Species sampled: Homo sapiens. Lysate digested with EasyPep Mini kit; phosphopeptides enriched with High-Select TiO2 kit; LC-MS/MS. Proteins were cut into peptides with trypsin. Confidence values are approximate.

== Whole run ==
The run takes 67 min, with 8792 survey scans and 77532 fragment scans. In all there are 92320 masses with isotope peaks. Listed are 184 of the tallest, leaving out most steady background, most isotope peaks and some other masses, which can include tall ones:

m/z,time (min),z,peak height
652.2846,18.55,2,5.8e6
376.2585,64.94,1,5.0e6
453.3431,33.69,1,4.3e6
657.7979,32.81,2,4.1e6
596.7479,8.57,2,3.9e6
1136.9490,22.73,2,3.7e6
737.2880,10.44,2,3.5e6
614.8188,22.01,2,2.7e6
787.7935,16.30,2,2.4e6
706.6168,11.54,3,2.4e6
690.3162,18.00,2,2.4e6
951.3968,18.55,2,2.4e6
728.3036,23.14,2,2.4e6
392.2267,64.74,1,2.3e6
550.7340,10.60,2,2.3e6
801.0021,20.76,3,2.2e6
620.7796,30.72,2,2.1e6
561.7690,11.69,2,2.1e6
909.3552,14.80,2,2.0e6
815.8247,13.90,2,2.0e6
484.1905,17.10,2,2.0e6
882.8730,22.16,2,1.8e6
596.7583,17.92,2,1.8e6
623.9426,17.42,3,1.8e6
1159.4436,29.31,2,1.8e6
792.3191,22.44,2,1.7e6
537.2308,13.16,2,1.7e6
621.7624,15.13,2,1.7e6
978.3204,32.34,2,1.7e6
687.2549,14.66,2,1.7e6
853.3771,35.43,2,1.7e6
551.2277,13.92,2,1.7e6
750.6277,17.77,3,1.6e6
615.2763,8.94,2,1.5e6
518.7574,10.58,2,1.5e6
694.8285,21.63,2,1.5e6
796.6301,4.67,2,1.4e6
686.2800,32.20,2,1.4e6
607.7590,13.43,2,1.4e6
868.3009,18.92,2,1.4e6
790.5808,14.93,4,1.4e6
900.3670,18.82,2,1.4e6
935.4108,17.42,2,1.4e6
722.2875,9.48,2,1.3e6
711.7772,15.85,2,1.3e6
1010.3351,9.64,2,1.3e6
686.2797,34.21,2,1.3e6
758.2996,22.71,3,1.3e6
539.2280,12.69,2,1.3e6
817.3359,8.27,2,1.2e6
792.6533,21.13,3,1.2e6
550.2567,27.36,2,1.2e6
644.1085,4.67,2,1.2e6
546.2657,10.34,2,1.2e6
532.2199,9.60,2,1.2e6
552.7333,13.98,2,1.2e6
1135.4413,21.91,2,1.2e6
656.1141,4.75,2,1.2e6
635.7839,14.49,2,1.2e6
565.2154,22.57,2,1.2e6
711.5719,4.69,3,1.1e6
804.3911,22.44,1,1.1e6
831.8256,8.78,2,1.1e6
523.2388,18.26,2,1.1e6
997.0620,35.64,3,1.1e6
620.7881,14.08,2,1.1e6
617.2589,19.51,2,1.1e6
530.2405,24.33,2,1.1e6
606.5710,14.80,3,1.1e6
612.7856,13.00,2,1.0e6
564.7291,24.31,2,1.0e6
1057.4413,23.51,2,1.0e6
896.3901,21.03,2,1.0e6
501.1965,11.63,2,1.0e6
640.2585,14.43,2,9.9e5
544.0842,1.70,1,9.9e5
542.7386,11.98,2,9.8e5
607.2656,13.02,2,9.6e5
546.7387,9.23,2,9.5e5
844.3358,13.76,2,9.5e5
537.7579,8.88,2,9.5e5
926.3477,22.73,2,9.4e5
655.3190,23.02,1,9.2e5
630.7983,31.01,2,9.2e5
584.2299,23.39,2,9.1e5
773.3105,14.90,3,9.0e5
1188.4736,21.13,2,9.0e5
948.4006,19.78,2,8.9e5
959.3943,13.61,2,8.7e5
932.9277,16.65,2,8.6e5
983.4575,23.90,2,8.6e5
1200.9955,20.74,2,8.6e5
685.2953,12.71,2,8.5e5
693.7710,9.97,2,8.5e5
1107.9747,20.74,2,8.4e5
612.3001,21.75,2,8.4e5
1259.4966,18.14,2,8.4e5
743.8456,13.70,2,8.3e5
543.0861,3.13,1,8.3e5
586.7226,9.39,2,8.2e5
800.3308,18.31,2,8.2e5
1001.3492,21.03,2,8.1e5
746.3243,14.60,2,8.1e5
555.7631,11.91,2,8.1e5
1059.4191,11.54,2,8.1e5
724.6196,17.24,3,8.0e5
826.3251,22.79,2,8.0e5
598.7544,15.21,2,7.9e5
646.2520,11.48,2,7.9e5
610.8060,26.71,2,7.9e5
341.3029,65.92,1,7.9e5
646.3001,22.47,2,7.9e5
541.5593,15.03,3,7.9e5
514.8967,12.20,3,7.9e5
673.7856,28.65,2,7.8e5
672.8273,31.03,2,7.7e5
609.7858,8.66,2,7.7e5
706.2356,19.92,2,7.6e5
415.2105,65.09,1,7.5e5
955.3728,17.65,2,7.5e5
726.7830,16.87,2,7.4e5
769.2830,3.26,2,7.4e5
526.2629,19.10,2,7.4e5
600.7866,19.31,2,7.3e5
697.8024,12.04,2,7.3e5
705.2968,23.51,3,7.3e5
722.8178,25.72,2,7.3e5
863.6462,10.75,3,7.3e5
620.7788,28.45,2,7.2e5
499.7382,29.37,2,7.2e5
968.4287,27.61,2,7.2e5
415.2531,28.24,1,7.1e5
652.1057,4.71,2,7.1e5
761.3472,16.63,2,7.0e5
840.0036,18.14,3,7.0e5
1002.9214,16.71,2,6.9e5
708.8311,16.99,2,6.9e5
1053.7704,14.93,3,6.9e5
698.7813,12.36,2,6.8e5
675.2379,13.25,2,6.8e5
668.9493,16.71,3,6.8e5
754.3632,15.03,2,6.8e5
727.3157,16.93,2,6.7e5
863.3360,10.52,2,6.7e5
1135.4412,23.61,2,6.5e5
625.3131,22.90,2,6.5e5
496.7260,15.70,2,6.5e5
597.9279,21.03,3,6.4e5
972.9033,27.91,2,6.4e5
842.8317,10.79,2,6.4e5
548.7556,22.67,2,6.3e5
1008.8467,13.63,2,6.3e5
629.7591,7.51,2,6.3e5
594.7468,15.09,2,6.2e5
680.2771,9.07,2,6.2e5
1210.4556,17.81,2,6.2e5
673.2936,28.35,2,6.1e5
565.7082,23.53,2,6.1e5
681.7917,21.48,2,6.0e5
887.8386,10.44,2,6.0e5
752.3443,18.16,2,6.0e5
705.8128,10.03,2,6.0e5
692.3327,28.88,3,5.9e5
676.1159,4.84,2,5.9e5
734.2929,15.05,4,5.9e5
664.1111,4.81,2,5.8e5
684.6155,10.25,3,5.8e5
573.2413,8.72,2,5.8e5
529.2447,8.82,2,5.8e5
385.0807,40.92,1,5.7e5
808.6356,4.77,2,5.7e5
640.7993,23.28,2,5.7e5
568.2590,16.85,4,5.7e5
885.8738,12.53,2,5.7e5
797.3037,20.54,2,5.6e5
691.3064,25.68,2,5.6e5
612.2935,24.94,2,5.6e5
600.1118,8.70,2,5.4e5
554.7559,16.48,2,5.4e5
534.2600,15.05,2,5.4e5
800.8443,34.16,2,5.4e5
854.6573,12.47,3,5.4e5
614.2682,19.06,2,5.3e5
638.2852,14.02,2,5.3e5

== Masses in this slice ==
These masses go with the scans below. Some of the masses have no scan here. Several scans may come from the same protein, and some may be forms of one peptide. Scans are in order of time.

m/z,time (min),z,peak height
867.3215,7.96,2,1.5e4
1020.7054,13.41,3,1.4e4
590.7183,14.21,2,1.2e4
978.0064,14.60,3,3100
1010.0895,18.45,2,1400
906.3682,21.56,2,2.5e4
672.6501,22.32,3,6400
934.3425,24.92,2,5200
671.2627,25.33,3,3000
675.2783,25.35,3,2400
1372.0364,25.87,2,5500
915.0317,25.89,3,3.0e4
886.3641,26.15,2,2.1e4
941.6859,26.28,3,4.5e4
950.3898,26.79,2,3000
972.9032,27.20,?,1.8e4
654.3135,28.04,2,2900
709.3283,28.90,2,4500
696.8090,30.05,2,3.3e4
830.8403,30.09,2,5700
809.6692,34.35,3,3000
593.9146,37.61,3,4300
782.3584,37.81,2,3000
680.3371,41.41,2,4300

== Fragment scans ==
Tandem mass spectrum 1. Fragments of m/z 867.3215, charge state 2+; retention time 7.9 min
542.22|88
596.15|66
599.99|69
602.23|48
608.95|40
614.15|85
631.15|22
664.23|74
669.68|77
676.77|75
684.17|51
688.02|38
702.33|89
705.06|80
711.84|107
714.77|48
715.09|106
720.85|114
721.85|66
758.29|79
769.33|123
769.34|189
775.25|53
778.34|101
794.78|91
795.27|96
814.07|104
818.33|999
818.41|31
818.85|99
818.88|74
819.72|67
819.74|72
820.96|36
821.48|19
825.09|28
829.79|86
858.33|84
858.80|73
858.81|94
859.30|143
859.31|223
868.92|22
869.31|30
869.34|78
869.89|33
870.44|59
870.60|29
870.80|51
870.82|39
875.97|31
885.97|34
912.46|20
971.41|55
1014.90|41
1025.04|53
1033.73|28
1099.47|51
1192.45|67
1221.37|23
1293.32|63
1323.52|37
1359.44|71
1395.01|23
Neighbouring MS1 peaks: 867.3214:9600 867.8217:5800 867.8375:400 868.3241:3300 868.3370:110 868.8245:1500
Suggested sequence: S[+79.9663]RS[+79.9663]GSQGRTDS[+79.9663]VEK
Match confidence: very low
Not ruled out: S[+79.9663]RSGS[+79.9663]QGRTDS[+79.9663]VEK (very low); SRS[+79.9663]GS[+79.9663]QGRTDS[+79.9663]VEK (very low)
The peaks do not settle the modification site.
From: Pre-mRNA-splicing factor 38B (PRPF38B, Q5VTL8), if the peptide is right
Interpreted peaks under the best match: y4 = 542.22; y6 = 758.29; prec-H3PO4^2 = 818.33; prec-NH3^2 = 858.80; prec-NH3^2 13C = 859.30; y8 = 971.41; y9 = 1099.47

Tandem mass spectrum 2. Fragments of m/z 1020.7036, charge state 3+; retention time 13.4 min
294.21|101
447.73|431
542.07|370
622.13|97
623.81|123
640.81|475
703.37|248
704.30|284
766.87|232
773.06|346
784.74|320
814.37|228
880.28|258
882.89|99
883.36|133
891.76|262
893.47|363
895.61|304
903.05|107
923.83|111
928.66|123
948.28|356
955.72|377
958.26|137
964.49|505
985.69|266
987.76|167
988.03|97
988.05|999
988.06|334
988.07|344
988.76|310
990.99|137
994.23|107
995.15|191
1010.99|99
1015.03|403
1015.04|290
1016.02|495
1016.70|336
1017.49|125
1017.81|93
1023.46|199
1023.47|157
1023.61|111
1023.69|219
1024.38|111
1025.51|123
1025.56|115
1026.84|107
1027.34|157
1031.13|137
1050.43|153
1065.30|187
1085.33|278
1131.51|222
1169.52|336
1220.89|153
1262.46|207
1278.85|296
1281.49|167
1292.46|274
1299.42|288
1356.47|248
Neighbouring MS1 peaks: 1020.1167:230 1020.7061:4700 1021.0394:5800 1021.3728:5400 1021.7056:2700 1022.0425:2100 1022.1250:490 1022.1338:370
Suggested sequence: NY[+79.9663]AES[+79.9663]DHSEDEDNDNNSATAEESTKK
Match confidence: very low
Not ruled out: NY[+79.9663]AESDHSEDEDNDNNS[+79.9663]ATAEESTKK (very low); NY[+79.9663]AESDHS[+79.9663]EDEDNDNNSATAEESTKK (very low); NYAES[+79.9663]DHSEDEDNDNNS[+79.9663]ATAEESTKK (very low)
The peaks do not settle the modification site.
From: Arginine-glutamic acid dipeptide repeats protein (RERE, Q9P2R6), if the peptide is right
Interpreted peaks under the best match: y6-H2O = 703.37; b13-H3PO4^2 = 784.74; y8 = 893.47; b15^2 = 948.28; y9 = 964.49; prec-H3PO4^3 = 988.05; prec-NH3^3 = 1015.03; b22^2 = 1299.42

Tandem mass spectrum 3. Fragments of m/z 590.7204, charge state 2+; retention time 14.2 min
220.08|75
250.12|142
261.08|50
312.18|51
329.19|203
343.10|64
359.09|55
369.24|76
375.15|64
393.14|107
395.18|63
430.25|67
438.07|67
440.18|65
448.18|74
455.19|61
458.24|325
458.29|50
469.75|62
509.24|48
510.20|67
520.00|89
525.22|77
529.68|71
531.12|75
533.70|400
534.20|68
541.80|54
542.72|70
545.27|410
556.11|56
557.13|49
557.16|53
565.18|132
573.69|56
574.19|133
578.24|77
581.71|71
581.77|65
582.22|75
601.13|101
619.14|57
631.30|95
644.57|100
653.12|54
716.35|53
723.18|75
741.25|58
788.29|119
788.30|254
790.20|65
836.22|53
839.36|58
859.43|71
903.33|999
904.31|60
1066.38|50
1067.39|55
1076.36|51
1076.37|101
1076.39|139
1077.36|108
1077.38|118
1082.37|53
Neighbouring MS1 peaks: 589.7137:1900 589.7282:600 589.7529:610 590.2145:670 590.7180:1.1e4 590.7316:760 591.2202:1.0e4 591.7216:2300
Suggested sequence: NYDY[+79.9663]SEPGR
Match confidence: very high
From: Ubiquitin carboxyl-terminal hydrolase 15 (USP15, Q9Y4E8)
Interpreted peaks: a2 = 250.12; b2-NH3 = 261.08; y3 = 329.19; b3 = 393.14; y4 = 458.24; y8^2 = 533.70; y5 = 545.27; prec-H2O^2 = 581.71; prec-H2O^2 13C = 582.22; b4-NH3 = 619.14; y6 = 788.30; y7 = 903.33; y8 = 1066.38; y8 13C = 1067.39

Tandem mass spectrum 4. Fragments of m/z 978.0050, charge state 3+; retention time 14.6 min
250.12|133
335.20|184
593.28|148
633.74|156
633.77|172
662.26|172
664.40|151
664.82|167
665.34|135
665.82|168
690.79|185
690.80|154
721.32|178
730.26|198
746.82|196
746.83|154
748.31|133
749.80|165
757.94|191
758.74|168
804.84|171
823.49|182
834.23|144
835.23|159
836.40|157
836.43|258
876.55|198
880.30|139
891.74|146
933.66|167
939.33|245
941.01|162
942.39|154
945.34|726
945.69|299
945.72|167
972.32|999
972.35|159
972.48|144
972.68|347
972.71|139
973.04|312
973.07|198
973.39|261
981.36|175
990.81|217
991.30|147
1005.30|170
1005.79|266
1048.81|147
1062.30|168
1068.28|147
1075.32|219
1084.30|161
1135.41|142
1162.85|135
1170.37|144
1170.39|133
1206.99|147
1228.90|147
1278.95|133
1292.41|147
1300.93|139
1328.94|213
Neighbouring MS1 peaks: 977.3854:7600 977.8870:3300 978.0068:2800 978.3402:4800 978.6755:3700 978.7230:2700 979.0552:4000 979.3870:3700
Suggested sequence: NY[+79.9663]AES[+79.9663]DHSEDEDNDNNSATAEESTK
Match confidence: very low
Not ruled out: NY[+79.9663]AESDHS[+79.9663]EDEDNDNNSATAEESTK (very low); NY[+79.9663]AESDHSEDEDNDNNS[+79.9663]ATAEESTK (very low); NYAES[+79.9663]DHS[+79.9663]EDEDNDNNSATAEESTK (very low)
The peaks do not settle the modification site.
From: Arginine-glutamic acid dipeptide repeats protein (RERE, Q9P2R6), if the peptide is right
Interpreted peaks under the best match: y3 = 335.20; y5 = 593.28; y12^2 = 633.77; y13^2 = 690.80; y14^2 = 748.31; y8 = 836.40; prec-H3PO4^3 = 945.34; prec-NH3^3 = 972.32; b16^2 = 1005.30; b16^2 13C = 1005.79; b17^2 = 1048.81; b18-H2O^2 = 1075.32; b20^2 = 1170.37; y23-H2O^2 = 1278.95

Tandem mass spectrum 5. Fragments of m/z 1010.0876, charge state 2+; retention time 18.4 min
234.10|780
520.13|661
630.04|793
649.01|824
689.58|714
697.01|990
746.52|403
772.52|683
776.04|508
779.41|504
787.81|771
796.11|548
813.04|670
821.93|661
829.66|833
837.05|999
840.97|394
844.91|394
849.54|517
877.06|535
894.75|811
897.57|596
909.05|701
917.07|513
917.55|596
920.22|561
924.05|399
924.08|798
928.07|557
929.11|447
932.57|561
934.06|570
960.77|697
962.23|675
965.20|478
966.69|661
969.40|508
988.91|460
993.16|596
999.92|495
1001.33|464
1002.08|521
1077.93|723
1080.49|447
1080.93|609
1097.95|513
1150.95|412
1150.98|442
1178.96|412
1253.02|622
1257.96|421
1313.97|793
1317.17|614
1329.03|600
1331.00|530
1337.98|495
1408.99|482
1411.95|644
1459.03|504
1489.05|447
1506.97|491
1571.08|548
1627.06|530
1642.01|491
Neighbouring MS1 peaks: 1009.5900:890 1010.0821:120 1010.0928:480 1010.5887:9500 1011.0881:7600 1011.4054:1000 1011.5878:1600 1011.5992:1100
Suggested sequence: unknown

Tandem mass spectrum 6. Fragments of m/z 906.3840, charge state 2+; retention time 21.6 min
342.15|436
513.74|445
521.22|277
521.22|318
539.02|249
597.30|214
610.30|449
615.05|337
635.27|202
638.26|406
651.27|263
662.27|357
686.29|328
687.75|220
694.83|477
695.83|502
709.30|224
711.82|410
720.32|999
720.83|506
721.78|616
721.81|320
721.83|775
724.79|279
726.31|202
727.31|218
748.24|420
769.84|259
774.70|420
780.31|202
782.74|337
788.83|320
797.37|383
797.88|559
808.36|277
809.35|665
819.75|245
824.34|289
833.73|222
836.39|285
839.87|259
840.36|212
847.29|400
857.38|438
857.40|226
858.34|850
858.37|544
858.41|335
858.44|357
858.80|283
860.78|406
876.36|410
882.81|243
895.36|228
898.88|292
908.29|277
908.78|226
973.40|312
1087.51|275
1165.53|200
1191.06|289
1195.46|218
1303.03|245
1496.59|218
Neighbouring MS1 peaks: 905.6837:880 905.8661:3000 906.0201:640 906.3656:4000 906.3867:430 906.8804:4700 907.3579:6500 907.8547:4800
Suggested sequence: ENEPQQM[+15.9949]VS[+79.9663]PSNSLR
Match confidence: low
From: Zinc finger protein 106 (ZNF106, Q9H2Y7), if the peptide is right
Interpreted peaks: y12-NH3^2 = 711.82; y12^2 = 720.32; b6 = 726.31; y7 = 840.36; prec-H3PO4^2 = 857.40

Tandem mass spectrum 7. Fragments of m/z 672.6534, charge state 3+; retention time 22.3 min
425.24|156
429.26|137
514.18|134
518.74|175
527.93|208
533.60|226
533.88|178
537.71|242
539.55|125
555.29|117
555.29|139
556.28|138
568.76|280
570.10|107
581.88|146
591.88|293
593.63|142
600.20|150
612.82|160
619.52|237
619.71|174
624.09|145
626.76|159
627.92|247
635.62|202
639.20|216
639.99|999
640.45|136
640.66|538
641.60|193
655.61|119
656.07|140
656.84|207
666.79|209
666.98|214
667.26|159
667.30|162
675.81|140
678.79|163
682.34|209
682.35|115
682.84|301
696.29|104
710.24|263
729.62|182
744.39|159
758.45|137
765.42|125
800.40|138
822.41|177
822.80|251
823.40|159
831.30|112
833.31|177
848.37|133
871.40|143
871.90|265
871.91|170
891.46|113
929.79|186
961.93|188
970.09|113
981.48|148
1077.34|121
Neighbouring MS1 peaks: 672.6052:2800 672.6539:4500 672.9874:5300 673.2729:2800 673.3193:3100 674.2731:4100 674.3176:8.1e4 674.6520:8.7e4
Suggested sequence: SRIES[+79.9663]PERTDVYVEQK
Match confidence: moderate
Not ruled out: S[+79.9663]RIESPERTDVYVEQK (very low)
The peaks do not settle the modification site.
From: Zinc finger and BTB domain-containing protein 34 (ZBTB34, Q8NCN2)
Interpreted peaks under the best match: b5-H3PO4 = 555.29; b9^2 = 568.76; prec-H3PO4^3 = 639.99; b11-H2O^2 = 666.79; prec-NH3^3 = 666.98; b11-NH3^2 = 667.30; b11^2 = 675.81; y11^2 = 682.35; y6 = 765.42; b14-H3PO4^2 = 822.41; b14^2 = 871.40; b14^2 13C = 871.90; y8 = 981.48

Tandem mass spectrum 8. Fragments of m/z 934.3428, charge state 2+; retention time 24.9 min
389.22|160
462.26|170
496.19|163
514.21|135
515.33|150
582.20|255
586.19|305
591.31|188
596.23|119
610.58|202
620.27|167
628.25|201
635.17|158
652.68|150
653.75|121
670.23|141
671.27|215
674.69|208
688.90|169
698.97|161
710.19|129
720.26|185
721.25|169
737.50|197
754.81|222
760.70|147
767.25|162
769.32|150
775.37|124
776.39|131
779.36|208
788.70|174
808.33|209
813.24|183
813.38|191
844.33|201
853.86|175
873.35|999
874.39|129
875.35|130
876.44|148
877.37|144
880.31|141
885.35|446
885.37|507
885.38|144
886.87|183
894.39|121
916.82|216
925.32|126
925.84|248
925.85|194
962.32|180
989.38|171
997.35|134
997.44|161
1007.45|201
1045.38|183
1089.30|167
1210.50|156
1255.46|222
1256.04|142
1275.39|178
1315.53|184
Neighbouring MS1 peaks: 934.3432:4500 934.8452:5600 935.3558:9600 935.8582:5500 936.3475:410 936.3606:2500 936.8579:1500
Suggested sequence: MGGGGAMNM[+15.9949]GDPYGS[+79.9663]GGQK
Match confidence: low
Not ruled out: MGGGGAM[+15.9949]NMGDPYGS[+79.9663]GGQK (very low); M[+15.9949]GGGGAMNMGDPYGS[+79.9663]GGQK (very low)
The peaks do not settle the modification site.
From: Splicing factor, proline- and glutamine-rich (SFPQ, P23246)
Interpreted peaks under the best match: y4 = 389.22; y10-H2O^2 = 514.21; y12^2 = 653.75; y8-H3PO4 = 775.37; y8 = 873.35; b10 = 880.31; prec-H3PO4^2 = 885.35; prec-H2O^2 = 925.32; prec-NH3^2 = 925.84; y10 = 1045.38; b13 = 1255.46

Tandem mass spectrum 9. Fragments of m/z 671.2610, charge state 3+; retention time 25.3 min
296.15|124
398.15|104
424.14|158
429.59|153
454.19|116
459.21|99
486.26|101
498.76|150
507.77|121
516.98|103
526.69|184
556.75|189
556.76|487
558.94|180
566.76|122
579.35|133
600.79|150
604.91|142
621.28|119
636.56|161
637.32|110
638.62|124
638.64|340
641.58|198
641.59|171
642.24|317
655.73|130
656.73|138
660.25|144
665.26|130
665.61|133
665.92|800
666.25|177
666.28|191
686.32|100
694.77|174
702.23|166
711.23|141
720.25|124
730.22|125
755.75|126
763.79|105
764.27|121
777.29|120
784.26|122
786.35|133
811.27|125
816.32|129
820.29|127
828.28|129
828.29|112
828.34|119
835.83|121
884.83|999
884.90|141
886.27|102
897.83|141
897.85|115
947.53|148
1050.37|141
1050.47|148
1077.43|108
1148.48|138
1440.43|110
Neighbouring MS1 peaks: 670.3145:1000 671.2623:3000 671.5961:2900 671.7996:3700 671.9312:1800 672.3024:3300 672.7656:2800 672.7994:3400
Suggested sequence: DKLESEMEDAY[+79.9663]HEHQA
Match confidence: very high
From: Splicing factor, proline- and glutamine-rich (SFPQ, P23246)
Interpreted peaks: y6-NH3^2 = 424.14; int. LESE = 459.21; b4 = 486.26; y5 = 621.28; y10^2 = 655.73; prec-H2O^3 = 665.26; y11-H2O^2 = 711.23; y11^2 = 720.25; y13^2 = 828.28; y14^2 = 884.83; b14^2 = 897.83; y8 = 1050.37; b9 = 1077.43; b10 = 1148.48

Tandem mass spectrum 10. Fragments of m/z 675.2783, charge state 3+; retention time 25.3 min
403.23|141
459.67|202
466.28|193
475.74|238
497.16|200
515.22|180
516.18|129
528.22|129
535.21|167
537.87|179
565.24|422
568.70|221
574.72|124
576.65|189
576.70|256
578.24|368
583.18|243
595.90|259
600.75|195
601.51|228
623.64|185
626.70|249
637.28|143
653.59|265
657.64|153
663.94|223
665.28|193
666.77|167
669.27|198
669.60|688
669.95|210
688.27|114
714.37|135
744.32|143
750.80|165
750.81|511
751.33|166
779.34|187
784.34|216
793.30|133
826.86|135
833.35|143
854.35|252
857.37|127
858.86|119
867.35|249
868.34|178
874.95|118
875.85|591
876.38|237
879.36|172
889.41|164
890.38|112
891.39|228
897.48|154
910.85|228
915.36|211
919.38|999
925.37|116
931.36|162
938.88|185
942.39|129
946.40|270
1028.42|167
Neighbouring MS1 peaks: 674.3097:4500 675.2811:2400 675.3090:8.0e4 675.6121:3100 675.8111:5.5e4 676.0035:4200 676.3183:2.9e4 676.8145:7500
Suggested sequence: WSSYGNEATSSAHY[+79.9663]VER
Match confidence: very high
From: Roquin-2 (RC3H2, Q9HBD1)
Interpreted peaks: y3 = 403.23; y9^2 = 565.24; y10^2 = 600.75; y11^2 = 665.28; prec-H2O^3 = 669.27; prec-NH3^3 = 669.60; y13^2 = 750.81; y6 = 854.35; y15-NH3^2 = 867.35; y15^2 = 875.85; y16-NH3^2 = 910.85; y16^2 = 919.38; b16^2 = 925.37; y8 = 1028.42

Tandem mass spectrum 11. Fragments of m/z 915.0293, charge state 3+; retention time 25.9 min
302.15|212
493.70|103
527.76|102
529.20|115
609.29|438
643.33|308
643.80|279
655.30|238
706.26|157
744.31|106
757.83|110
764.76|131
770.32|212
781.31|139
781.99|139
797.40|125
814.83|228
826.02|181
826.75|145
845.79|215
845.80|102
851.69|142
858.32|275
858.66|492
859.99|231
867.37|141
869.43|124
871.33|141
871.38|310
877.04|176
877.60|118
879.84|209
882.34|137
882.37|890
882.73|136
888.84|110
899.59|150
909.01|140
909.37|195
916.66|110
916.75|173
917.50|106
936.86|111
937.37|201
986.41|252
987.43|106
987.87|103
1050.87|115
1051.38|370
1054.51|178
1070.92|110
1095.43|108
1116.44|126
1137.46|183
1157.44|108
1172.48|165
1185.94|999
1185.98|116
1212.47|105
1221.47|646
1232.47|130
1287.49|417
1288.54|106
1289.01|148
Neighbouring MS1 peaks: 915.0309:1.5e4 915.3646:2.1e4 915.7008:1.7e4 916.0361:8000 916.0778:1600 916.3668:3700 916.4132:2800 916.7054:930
Suggested sequence: GLMAGGRPEGQYS[+79.9663]EDEDTDTDEYK
Match confidence: high
Not ruled out: GLMAGGRPEGQY[+79.9663]SEDEDTDTDEYK (very low)
The peaks do not settle the modification site.
From: Chaperone Ric-8A (RIC8A, Q9NPQ8)
Interpreted peaks under the best match: b3 = 302.15; y8^2 = 493.70; b11^2 = 527.76; b12^2 = 609.29; b7 = 643.33; b13-H3PO4^2 = 643.80; y5 = 655.30; y6 = 770.32; b15^2 = 814.83; y22^3 = 858.32; y22^3 13C = 858.66; b9 = 869.43; y7 = 871.38; prec-H3PO4^3 = 882.37; y15-H3PO4^2 = 888.84; prec-H2O^3 = 909.01; prec-NH3^3 = 909.37; b17^2 = 936.86; b17^2 13C = 937.37; y8 = 986.41; y17^2 = 1050.87; b11 = 1054.51; b20^2 = 1095.43; y19^2 = 1157.44; y21-H3PO4^2 = 1172.48; y20^2 = 1185.94; y10-H2O = 1212.47; y21^2 = 1221.47

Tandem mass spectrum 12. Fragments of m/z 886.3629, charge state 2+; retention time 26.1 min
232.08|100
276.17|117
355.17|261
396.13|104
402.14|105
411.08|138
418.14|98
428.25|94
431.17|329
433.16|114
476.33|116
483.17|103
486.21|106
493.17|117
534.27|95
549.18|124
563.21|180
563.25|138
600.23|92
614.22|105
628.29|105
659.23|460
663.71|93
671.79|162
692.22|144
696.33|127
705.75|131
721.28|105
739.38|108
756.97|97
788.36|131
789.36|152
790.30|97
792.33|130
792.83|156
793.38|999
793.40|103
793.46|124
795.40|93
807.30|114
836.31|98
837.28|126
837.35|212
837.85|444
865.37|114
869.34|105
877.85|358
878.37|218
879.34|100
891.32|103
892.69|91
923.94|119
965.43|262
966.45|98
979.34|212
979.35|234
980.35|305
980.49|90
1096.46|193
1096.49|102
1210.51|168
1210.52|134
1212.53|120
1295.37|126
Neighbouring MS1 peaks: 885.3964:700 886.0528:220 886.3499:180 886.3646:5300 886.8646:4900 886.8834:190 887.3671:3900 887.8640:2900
Suggested sequence: MGGGGAMNMGDPYGSGGQK
Match confidence: high
From: Splicing factor, proline- and glutamine-rich (SFPQ, P23246)
Interpreted peaks: int. NMGD = 418.14; b6 = 431.17; b8-NH3 = 659.23; y7 = 696.33; y17^2 = 792.33; y17^2 13C = 792.83; y8 = 793.38; b9 = 807.30; prec-NH3^2 = 877.85; y10 = 965.43; b11 = 979.35; y11 = 1096.46; y12 = 1210.52

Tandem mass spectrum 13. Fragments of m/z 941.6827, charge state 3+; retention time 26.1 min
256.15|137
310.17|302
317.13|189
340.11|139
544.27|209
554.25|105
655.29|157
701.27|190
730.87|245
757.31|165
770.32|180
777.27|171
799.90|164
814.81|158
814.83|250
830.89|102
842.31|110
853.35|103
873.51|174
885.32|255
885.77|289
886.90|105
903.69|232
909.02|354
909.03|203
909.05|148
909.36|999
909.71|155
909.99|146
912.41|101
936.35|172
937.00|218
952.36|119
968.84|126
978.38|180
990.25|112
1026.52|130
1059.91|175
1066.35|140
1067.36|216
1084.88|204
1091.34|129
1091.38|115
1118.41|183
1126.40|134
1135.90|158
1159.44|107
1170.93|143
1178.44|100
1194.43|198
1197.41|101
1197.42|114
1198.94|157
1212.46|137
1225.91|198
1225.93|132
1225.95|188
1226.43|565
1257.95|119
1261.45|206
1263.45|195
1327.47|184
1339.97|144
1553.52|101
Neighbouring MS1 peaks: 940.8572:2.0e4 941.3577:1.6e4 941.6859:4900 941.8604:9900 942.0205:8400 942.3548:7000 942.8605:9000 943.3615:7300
Relative to scan 11, this peptide measures about 79.96 Da heavier. The peaks in common include that scan's b15^2, y5 and y6. Shifted by that mass, divided by the ion's charge: scan 11's y8 to 1066.35, y19^2 to 1197.42, y20^2 to 1225.93, y21^2 to 1261.45.
Suggested sequence: GLMAGGRPEGQY[+79.9663]SEDEDT[+79.9663]DTDEYK
Match confidence: moderate
Not ruled out: GLMAGGRPEGQYS[+79.9663]EDEDT[+79.9663]DTDEYK (very low)
The peaks do not settle the modification site.
From: Chaperone Ric-8A (RIC8A, Q9NPQ8)
Interpreted peaks under the best match: y2 = 310.17; int. MAGG = 317.13; y4 = 554.25; y5 = 655.29; b14^2 = 757.31; y6 = 770.32; b15^2 = 814.83; y7-H3PO4 = 853.35; prec-H3PO4^3 = 909.03; b18-H3PO4^2 = 978.38; y8 = 1066.35; b19^2 = 1084.88; b20-H2O^2 = 1126.40; y19^2 = 1197.42; y10-H3PO4 = 1212.46; y20^2 = 1225.93; y21^2 = 1261.45

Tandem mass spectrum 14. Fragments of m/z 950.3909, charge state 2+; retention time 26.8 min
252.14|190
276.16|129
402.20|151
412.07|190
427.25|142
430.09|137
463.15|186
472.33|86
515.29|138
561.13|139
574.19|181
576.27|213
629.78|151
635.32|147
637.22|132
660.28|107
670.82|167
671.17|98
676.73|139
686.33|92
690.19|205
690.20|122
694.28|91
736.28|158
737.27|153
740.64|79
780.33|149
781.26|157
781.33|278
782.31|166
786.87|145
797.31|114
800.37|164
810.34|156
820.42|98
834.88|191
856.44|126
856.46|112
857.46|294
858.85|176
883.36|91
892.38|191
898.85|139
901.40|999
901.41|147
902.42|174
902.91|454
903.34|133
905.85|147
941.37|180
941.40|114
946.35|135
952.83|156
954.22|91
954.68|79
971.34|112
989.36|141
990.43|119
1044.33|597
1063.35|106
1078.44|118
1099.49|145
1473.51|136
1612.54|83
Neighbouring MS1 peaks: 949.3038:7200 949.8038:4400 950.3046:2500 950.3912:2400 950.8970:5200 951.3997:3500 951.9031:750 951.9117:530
Suggested sequence: IALESEGRPEEQMES[+79.9663]D
Match confidence: very low
From: Sequestosome-1 (SQSTM1, Q13501), if the peptide is right
Interpreted peaks: y3-H2O = 412.07; b4 = 427.25; y3 = 430.09; y4-H3PO4 = 463.15; y4 = 561.13; y5-H2O = 671.17; y12^2 = 737.27; b14^2 = 800.37; b15-H3PO4^2 = 834.88; b8 = 856.46; prec-H3PO4^2 = 901.40; y8-H3PO4 = 946.35; y8 = 1044.33; y12 = 1473.51

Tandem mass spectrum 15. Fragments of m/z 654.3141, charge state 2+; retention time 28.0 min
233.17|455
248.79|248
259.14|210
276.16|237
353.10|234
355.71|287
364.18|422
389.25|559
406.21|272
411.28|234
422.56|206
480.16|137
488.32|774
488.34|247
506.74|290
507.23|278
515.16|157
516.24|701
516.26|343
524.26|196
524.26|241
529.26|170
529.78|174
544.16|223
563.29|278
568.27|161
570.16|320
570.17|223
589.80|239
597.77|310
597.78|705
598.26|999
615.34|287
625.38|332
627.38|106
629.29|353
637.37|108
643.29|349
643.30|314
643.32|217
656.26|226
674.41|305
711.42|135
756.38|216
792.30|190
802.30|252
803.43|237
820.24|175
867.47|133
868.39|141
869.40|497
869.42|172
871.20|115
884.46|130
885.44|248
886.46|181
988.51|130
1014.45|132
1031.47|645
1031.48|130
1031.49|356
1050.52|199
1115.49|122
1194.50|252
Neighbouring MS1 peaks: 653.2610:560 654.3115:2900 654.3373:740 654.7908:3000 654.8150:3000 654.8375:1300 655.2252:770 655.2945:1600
Suggested sequence: IYYY[+79.9663]HVITR
Match confidence: high
Not ruled out: IYY[+79.9663]YHVITR (very low)
The peaks do not settle the modification site.
From: Histone-lysine N-methyltransferase SETD2 (SETD2, Q9BYW2)
Interpreted peaks under the best match: y2-NH3 = 259.14; y2 = 276.16; y3 = 389.25; int. Y[+79.9663]HV = 480.16; y4 = 488.32; y7-H2O^2 = 507.23; y7^2 = 516.24; int. YY[+79.9663]H = 544.16; y8^2 = 597.78; y5 = 625.38; b5-H2O = 802.30; b7-H2O = 1014.45; y7 = 1031.47; b8-H2O = 1115.49

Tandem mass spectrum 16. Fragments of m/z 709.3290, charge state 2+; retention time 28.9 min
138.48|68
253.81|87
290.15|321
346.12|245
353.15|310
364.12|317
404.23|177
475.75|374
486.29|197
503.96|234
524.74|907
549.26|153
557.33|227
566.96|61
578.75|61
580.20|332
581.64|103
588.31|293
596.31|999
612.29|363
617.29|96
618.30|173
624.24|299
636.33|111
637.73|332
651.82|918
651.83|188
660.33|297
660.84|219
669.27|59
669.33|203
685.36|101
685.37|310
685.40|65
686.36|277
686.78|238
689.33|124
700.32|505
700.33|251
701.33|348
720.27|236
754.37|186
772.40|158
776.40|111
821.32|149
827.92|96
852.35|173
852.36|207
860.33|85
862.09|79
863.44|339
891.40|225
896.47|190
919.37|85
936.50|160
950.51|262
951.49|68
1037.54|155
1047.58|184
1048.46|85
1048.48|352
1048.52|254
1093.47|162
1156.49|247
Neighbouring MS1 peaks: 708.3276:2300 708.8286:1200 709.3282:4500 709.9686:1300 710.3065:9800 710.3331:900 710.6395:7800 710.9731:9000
Suggested sequence: QGPSPVS[+79.9663]PNALDR
Match confidence: very high
From: Disabled homolog 2-interacting protein (DAB2IP, Q5VWQ8)
Interpreted peaks: y2 = 290.15; int. PVS[+79.9663]-H2O = 346.12; b4-NH3 = 353.15; int. PVS[+79.9663] = 364.12; y9-H3PO4^2 = 475.75; y9^2 = 524.74; b6-NH3 = 549.26; y5 = 588.31; y12-H3PO4^2 = 596.31; y6 = 685.36; prec-H2O^2 = 700.33; y7 = 852.36; y9-H3PO4 = 950.51; y10-H3PO4 = 1037.54; y9 = 1048.48

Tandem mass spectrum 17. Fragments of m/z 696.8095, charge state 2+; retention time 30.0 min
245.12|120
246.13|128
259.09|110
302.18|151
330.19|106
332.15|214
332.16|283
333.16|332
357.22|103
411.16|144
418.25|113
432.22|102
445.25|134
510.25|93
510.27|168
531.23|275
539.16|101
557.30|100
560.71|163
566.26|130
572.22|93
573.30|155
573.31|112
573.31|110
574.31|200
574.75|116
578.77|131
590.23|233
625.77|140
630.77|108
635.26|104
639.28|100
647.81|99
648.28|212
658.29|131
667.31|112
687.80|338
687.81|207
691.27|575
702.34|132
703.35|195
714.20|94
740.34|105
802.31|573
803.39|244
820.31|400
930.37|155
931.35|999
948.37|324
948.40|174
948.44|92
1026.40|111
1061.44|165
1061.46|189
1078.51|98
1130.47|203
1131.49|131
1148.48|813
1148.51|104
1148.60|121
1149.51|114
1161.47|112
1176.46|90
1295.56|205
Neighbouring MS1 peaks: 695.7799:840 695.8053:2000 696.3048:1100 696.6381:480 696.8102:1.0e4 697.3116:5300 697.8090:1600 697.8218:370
Suggested sequence: PFSLQETY[+79.9663]EAK
Match confidence: very high
From: Septin-11 (SEPTIN11, Q9NVA2) (or a close relative)
Interpreted peaks: b2 = 245.12; b3 = 332.16; b4 = 445.25; y8^2 = 531.23; b5 = 573.31; y9^2 = 574.75; y4 = 590.23; y10-H2O^2 = 639.28; prec-H3PO4^2 = 647.81; y10^2 = 648.28; prec-H2O^2 = 687.80; y5 = 691.27; b6 = 702.34; y6-H2O = 802.31; b7 = 803.39; y6 = 820.31; y7-H2O = 930.37; y7-NH3 = 931.35; y7 = 948.37; y8 = 1061.46; y9-H2O = 1130.47; y9 = 1148.48; y10 = 1295.56

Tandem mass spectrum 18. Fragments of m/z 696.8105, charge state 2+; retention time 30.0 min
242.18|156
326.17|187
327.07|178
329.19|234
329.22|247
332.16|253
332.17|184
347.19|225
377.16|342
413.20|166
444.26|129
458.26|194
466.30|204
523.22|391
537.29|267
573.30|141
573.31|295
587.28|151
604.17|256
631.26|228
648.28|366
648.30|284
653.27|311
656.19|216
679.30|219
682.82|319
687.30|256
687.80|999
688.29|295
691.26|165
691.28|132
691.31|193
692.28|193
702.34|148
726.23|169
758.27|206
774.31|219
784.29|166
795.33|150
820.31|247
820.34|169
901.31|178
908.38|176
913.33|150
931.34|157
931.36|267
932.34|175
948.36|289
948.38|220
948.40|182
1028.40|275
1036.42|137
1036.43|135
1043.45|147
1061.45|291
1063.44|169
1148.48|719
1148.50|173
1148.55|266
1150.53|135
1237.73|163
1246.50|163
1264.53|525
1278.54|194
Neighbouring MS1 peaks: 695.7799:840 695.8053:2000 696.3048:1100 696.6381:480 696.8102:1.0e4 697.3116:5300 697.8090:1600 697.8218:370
The same precursor as scan 17 and at about the same time. Recurring here: that scan's b5, b6, y5, y6, y7, y8, y9 and y10^2.
Suggested sequence: PFSLQETY[+79.9663]EAK
Match confidence: very high
From: Septin-11 (SEPTIN11, Q9NVA2) (or a close relative)
Interpreted peaks: b3 = 332.16; y3 = 347.19; b5 = 573.31; y10^2 = 648.28; prec-H2O^2 = 687.80; prec-NH3^2 = 688.29; y5 = 691.26; b6 = 702.34; y6 = 820.31; y7-NH3 = 931.34; y7-NH3 13C = 932.34; y7 = 948.36; b8-H2O = 1028.40; y8-H2O = 1043.45; y8 = 1061.45; y9 = 1148.48; b10 = 1246.50; y10-NH3 = 1278.54

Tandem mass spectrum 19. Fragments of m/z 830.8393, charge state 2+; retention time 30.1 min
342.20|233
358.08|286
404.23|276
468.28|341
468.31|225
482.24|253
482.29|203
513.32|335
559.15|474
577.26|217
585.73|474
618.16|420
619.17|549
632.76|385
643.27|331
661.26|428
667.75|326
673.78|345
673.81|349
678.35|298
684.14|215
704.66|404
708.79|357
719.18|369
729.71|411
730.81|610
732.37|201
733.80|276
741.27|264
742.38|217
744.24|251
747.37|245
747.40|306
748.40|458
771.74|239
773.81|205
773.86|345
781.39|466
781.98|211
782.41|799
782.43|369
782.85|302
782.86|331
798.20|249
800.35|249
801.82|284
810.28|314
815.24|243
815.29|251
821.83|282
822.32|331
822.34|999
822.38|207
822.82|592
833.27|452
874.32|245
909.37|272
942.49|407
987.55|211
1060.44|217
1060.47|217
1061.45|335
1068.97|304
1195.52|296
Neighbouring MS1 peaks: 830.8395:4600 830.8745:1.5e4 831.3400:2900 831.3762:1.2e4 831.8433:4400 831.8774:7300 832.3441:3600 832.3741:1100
Suggested sequence: NSNY[+79.9663]C[+57.0215]LPSYTAYK
Match confidence: high
From: Ubiquitin carboxyl-terminal hydrolase 15 (USP15, Q9Y4E8)
Interpreted peaks: b4 = 559.15; b5 = 719.18; y6 = 732.37; y12^2 = 773.81; b6-NH3 = 815.24; prec-H2O^2 = 821.83; prec-NH3^2 = 822.32; prec-NH3^2 13C = 822.82; y8 = 942.49

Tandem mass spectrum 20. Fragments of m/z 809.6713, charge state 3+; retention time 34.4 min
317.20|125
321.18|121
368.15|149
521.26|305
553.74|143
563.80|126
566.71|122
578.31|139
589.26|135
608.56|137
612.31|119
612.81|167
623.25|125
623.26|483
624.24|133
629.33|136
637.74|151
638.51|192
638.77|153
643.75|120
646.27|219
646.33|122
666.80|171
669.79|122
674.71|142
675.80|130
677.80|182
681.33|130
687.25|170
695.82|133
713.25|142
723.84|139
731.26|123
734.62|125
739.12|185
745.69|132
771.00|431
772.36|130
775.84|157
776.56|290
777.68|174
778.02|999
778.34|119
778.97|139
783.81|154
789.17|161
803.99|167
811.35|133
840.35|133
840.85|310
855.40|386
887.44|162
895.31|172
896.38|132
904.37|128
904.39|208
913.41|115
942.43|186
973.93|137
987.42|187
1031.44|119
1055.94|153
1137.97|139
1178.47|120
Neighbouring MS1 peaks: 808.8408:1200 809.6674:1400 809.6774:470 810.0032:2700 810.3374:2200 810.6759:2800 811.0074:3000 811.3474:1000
Suggested sequence: HQDGLPY[+79.9663]IDDSPSSS[+79.9663]PHLSSK
Match confidence: very low
Not ruled out: HQDGLPYIDDS[+79.9663]PSSS[+79.9663]PHLSSK (very low)
The peaks do not settle the modification site.
From: Breakpoint cluster region protein (BCR, P11274), if the peptide is right
Interpreted peaks under the best match: y3 = 321.18; y10^2 = 553.74; y12-NH3^2 = 646.27; prec-NH3^3 = 803.99; y8-H2O = 904.39

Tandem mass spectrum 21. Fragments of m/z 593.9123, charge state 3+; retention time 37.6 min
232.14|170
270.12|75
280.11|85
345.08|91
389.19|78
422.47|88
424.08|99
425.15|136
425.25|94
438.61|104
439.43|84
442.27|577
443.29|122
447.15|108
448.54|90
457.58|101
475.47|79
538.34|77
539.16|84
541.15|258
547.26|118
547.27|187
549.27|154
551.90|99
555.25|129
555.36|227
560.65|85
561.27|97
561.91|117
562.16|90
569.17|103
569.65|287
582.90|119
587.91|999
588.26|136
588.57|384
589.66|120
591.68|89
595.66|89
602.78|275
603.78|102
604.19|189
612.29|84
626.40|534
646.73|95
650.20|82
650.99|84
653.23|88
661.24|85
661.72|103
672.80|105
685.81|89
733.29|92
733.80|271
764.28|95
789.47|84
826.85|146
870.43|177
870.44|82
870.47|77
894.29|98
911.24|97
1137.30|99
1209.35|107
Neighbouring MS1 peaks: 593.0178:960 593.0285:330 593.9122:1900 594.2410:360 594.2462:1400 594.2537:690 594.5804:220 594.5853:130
Suggested sequence: QWY[+79.9663]ES[+79.9663]HYALPLGR
Match confidence: high
Not ruled out: QWY[+79.9663]ESHY[+79.9663]ALPLGR (very low)
The peaks do not settle the modification site.
From: Small ribosomal subunit protein eS8 (RPS8, P62241)
Interpreted peaks under the best match: y2 = 232.14; y4-NH3 = 425.25; y4 = 442.27; b6-H3PO4^2 = 447.15; y5-NH3 = 538.34; int. S[+79.9663]HYA = 539.16; b3-NH3 = 541.15; y9^2 = 547.27; y5 = 555.36; prec-H2O^3 = 587.91; y10-H2O^2 = 602.78; b8-H2O^2 = 604.19; y6 = 626.40; y11^2 = 733.29; y7 = 789.47; b7-NH3 = 1137.30

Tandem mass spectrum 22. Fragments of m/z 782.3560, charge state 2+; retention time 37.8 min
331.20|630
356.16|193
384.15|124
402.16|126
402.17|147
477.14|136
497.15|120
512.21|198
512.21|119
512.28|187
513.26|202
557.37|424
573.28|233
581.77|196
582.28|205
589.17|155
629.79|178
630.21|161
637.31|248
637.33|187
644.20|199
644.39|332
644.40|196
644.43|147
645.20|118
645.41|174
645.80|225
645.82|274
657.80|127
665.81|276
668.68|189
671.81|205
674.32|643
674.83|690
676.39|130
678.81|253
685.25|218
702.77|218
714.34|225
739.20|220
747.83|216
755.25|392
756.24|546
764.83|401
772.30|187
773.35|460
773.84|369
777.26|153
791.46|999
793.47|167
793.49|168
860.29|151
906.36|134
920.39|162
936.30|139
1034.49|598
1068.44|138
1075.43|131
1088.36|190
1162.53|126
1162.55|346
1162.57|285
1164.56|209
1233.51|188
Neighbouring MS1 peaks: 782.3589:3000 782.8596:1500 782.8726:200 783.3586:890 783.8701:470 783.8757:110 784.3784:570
Suggested sequence: ESGQQY[+79.9663]FSIISPK
Match confidence: very high
From: Uncharacterized protein C1orf50 (C1orf50, Q9BV19)
Interpreted peaks: y3 = 331.20; b4-H2O = 384.15; b4 = 402.16; b5-H2O = 512.21; y5 = 557.37; y9-NH3^2 = 573.28; y9^2 = 581.77; y9^2 13C = 582.28; y10-NH3^2 = 637.31; y6 = 644.40; y10^2 = 645.80; y11-NH3^2 = 665.81; y11^2 = 674.32; y11^2 13C = 674.83; b6-H2O = 755.25; prec-H2O^2 = 773.35; prec-NH3^2 = 773.84; y7 = 791.46; y8 = 1034.49; y9 = 1162.55; b10 = 1233.51

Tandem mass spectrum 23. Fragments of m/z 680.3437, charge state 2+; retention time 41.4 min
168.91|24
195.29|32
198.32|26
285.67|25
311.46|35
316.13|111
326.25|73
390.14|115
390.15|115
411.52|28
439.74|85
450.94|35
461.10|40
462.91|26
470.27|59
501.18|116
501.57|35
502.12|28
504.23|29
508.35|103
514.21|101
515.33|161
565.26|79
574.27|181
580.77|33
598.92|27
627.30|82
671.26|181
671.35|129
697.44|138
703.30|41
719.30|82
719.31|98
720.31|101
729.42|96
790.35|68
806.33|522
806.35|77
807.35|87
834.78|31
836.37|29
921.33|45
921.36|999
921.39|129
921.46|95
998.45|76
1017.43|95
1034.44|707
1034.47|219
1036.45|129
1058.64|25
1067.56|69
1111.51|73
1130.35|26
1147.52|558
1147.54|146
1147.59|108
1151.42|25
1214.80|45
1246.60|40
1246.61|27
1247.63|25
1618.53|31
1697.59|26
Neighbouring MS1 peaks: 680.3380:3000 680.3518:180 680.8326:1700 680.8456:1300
Suggested sequence: IVLLDSSLEY[+79.9663]K
Match confidence: very high
From: T-complex protein 1 subunit gamma (CCT3, P49368)
Interpreted peaks: y2 = 390.14; y3-H2O = 501.18; y9-H2O^2 = 565.26; y9^2 = 574.27; prec-H2O^2 = 671.35; y5 = 719.30; y6 = 806.33; y7 = 921.36; y8 = 1034.44; y9 = 1147.52; y10 = 1246.60

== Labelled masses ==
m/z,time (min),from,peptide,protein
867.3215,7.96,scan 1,S[+79.9663]RS[+79.9663]GSQGRTDS[+79.9663]VEK (only a guess),"PRPF38B, if the peptide is right"
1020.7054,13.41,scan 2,NY[+79.9663]AES[+79.9663]DHSEDEDNDNNSATAEESTKK (only a guess),"RERE, if the peptide is right"
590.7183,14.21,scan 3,NYDY[+79.9663]SEPGR,USP15
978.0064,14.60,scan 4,NY[+79.9663]AES[+79.9663]DHSEDEDNDNNSATAEESTK (only a guess),"RERE, if the peptide is right"
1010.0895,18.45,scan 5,not assigned,-
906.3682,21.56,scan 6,ENEPQQM[+15.9949]VS[+79.9663]PSNSLR (uncertain),"ZNF106, if the peptide is right"
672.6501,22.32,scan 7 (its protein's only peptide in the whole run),SRIES[+79.9663]PERTDVYVEQK (site uncertain),ZBTB34 (rests on one peptide)
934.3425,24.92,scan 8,MGGGGAMNM[+15.9949]GDPYGS[+79.9663]GGQK (site uncertain),SFPQ
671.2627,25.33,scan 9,DKLESEMEDAY[+79.9663]HEHQA,SFPQ
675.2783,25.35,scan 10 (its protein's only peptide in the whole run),WSSYGNEATSSAHY[+79.9663]VER,RC3H2 (rests on one peptide)
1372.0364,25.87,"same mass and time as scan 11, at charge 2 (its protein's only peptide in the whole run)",GLMAGGRPEGQYS[+79.9663]EDEDTDTDEYK (site uncertain),RIC8A (rests on one peptide)
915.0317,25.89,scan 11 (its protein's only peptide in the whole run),GLMAGGRPEGQYS[+79.9663]EDEDTDTDEYK (site uncertain),RIC8A (rests on one peptide)
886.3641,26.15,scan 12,MGGGGAMNMGDPYGSGGQK,SFPQ
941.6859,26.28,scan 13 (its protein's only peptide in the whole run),GLMAGGRPEGQY[+79.9663]SEDEDT[+79.9663]DTDEYK (site uncertain),RIC8A (rests on one peptide)
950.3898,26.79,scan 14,IALESEGRPEEQMES[+79.9663]D (only a guess),"SQSTM1, if the peptide is right"
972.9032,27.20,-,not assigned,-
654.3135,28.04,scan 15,IYYY[+79.9663]HVITR (site uncertain),SETD2
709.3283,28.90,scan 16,QGPSPVS[+79.9663]PNALDR,DAB2IP
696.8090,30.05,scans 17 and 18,PFSLQETY[+79.9663]EAK,SEPTIN11 (or a close relative)
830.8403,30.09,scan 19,NSNY[+79.9663]C[+57.0215]LPSYTAYK,USP15
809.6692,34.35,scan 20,HQDGLPY[+79.9663]IDDSPSSS[+79.9663]PHLSSK (only a guess),"BCR, if the peptide is right"
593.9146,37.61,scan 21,QWY[+79.9663]ES[+79.9663]HYALPLGR (site uncertain),RPS8
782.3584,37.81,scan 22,ESGQQY[+79.9663]FSIISPK,C1orf50
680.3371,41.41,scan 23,IVLLDSSLEY[+79.9663]K,CCT3

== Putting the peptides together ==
- Scans 3 and 19: 2 peptides of Ubiquitin carboxyl-terminal hydrolase 15 (USP15, Q9Y4E8). These scans cover residues 260-281 of its 981 residues.
- Scans 8, 9 and 12: 2 peptides of Splicing factor, proline- and glutamine-rich (SFPQ, P23246). These scans cover residues 517-532 and 612-630 of its 707 residues.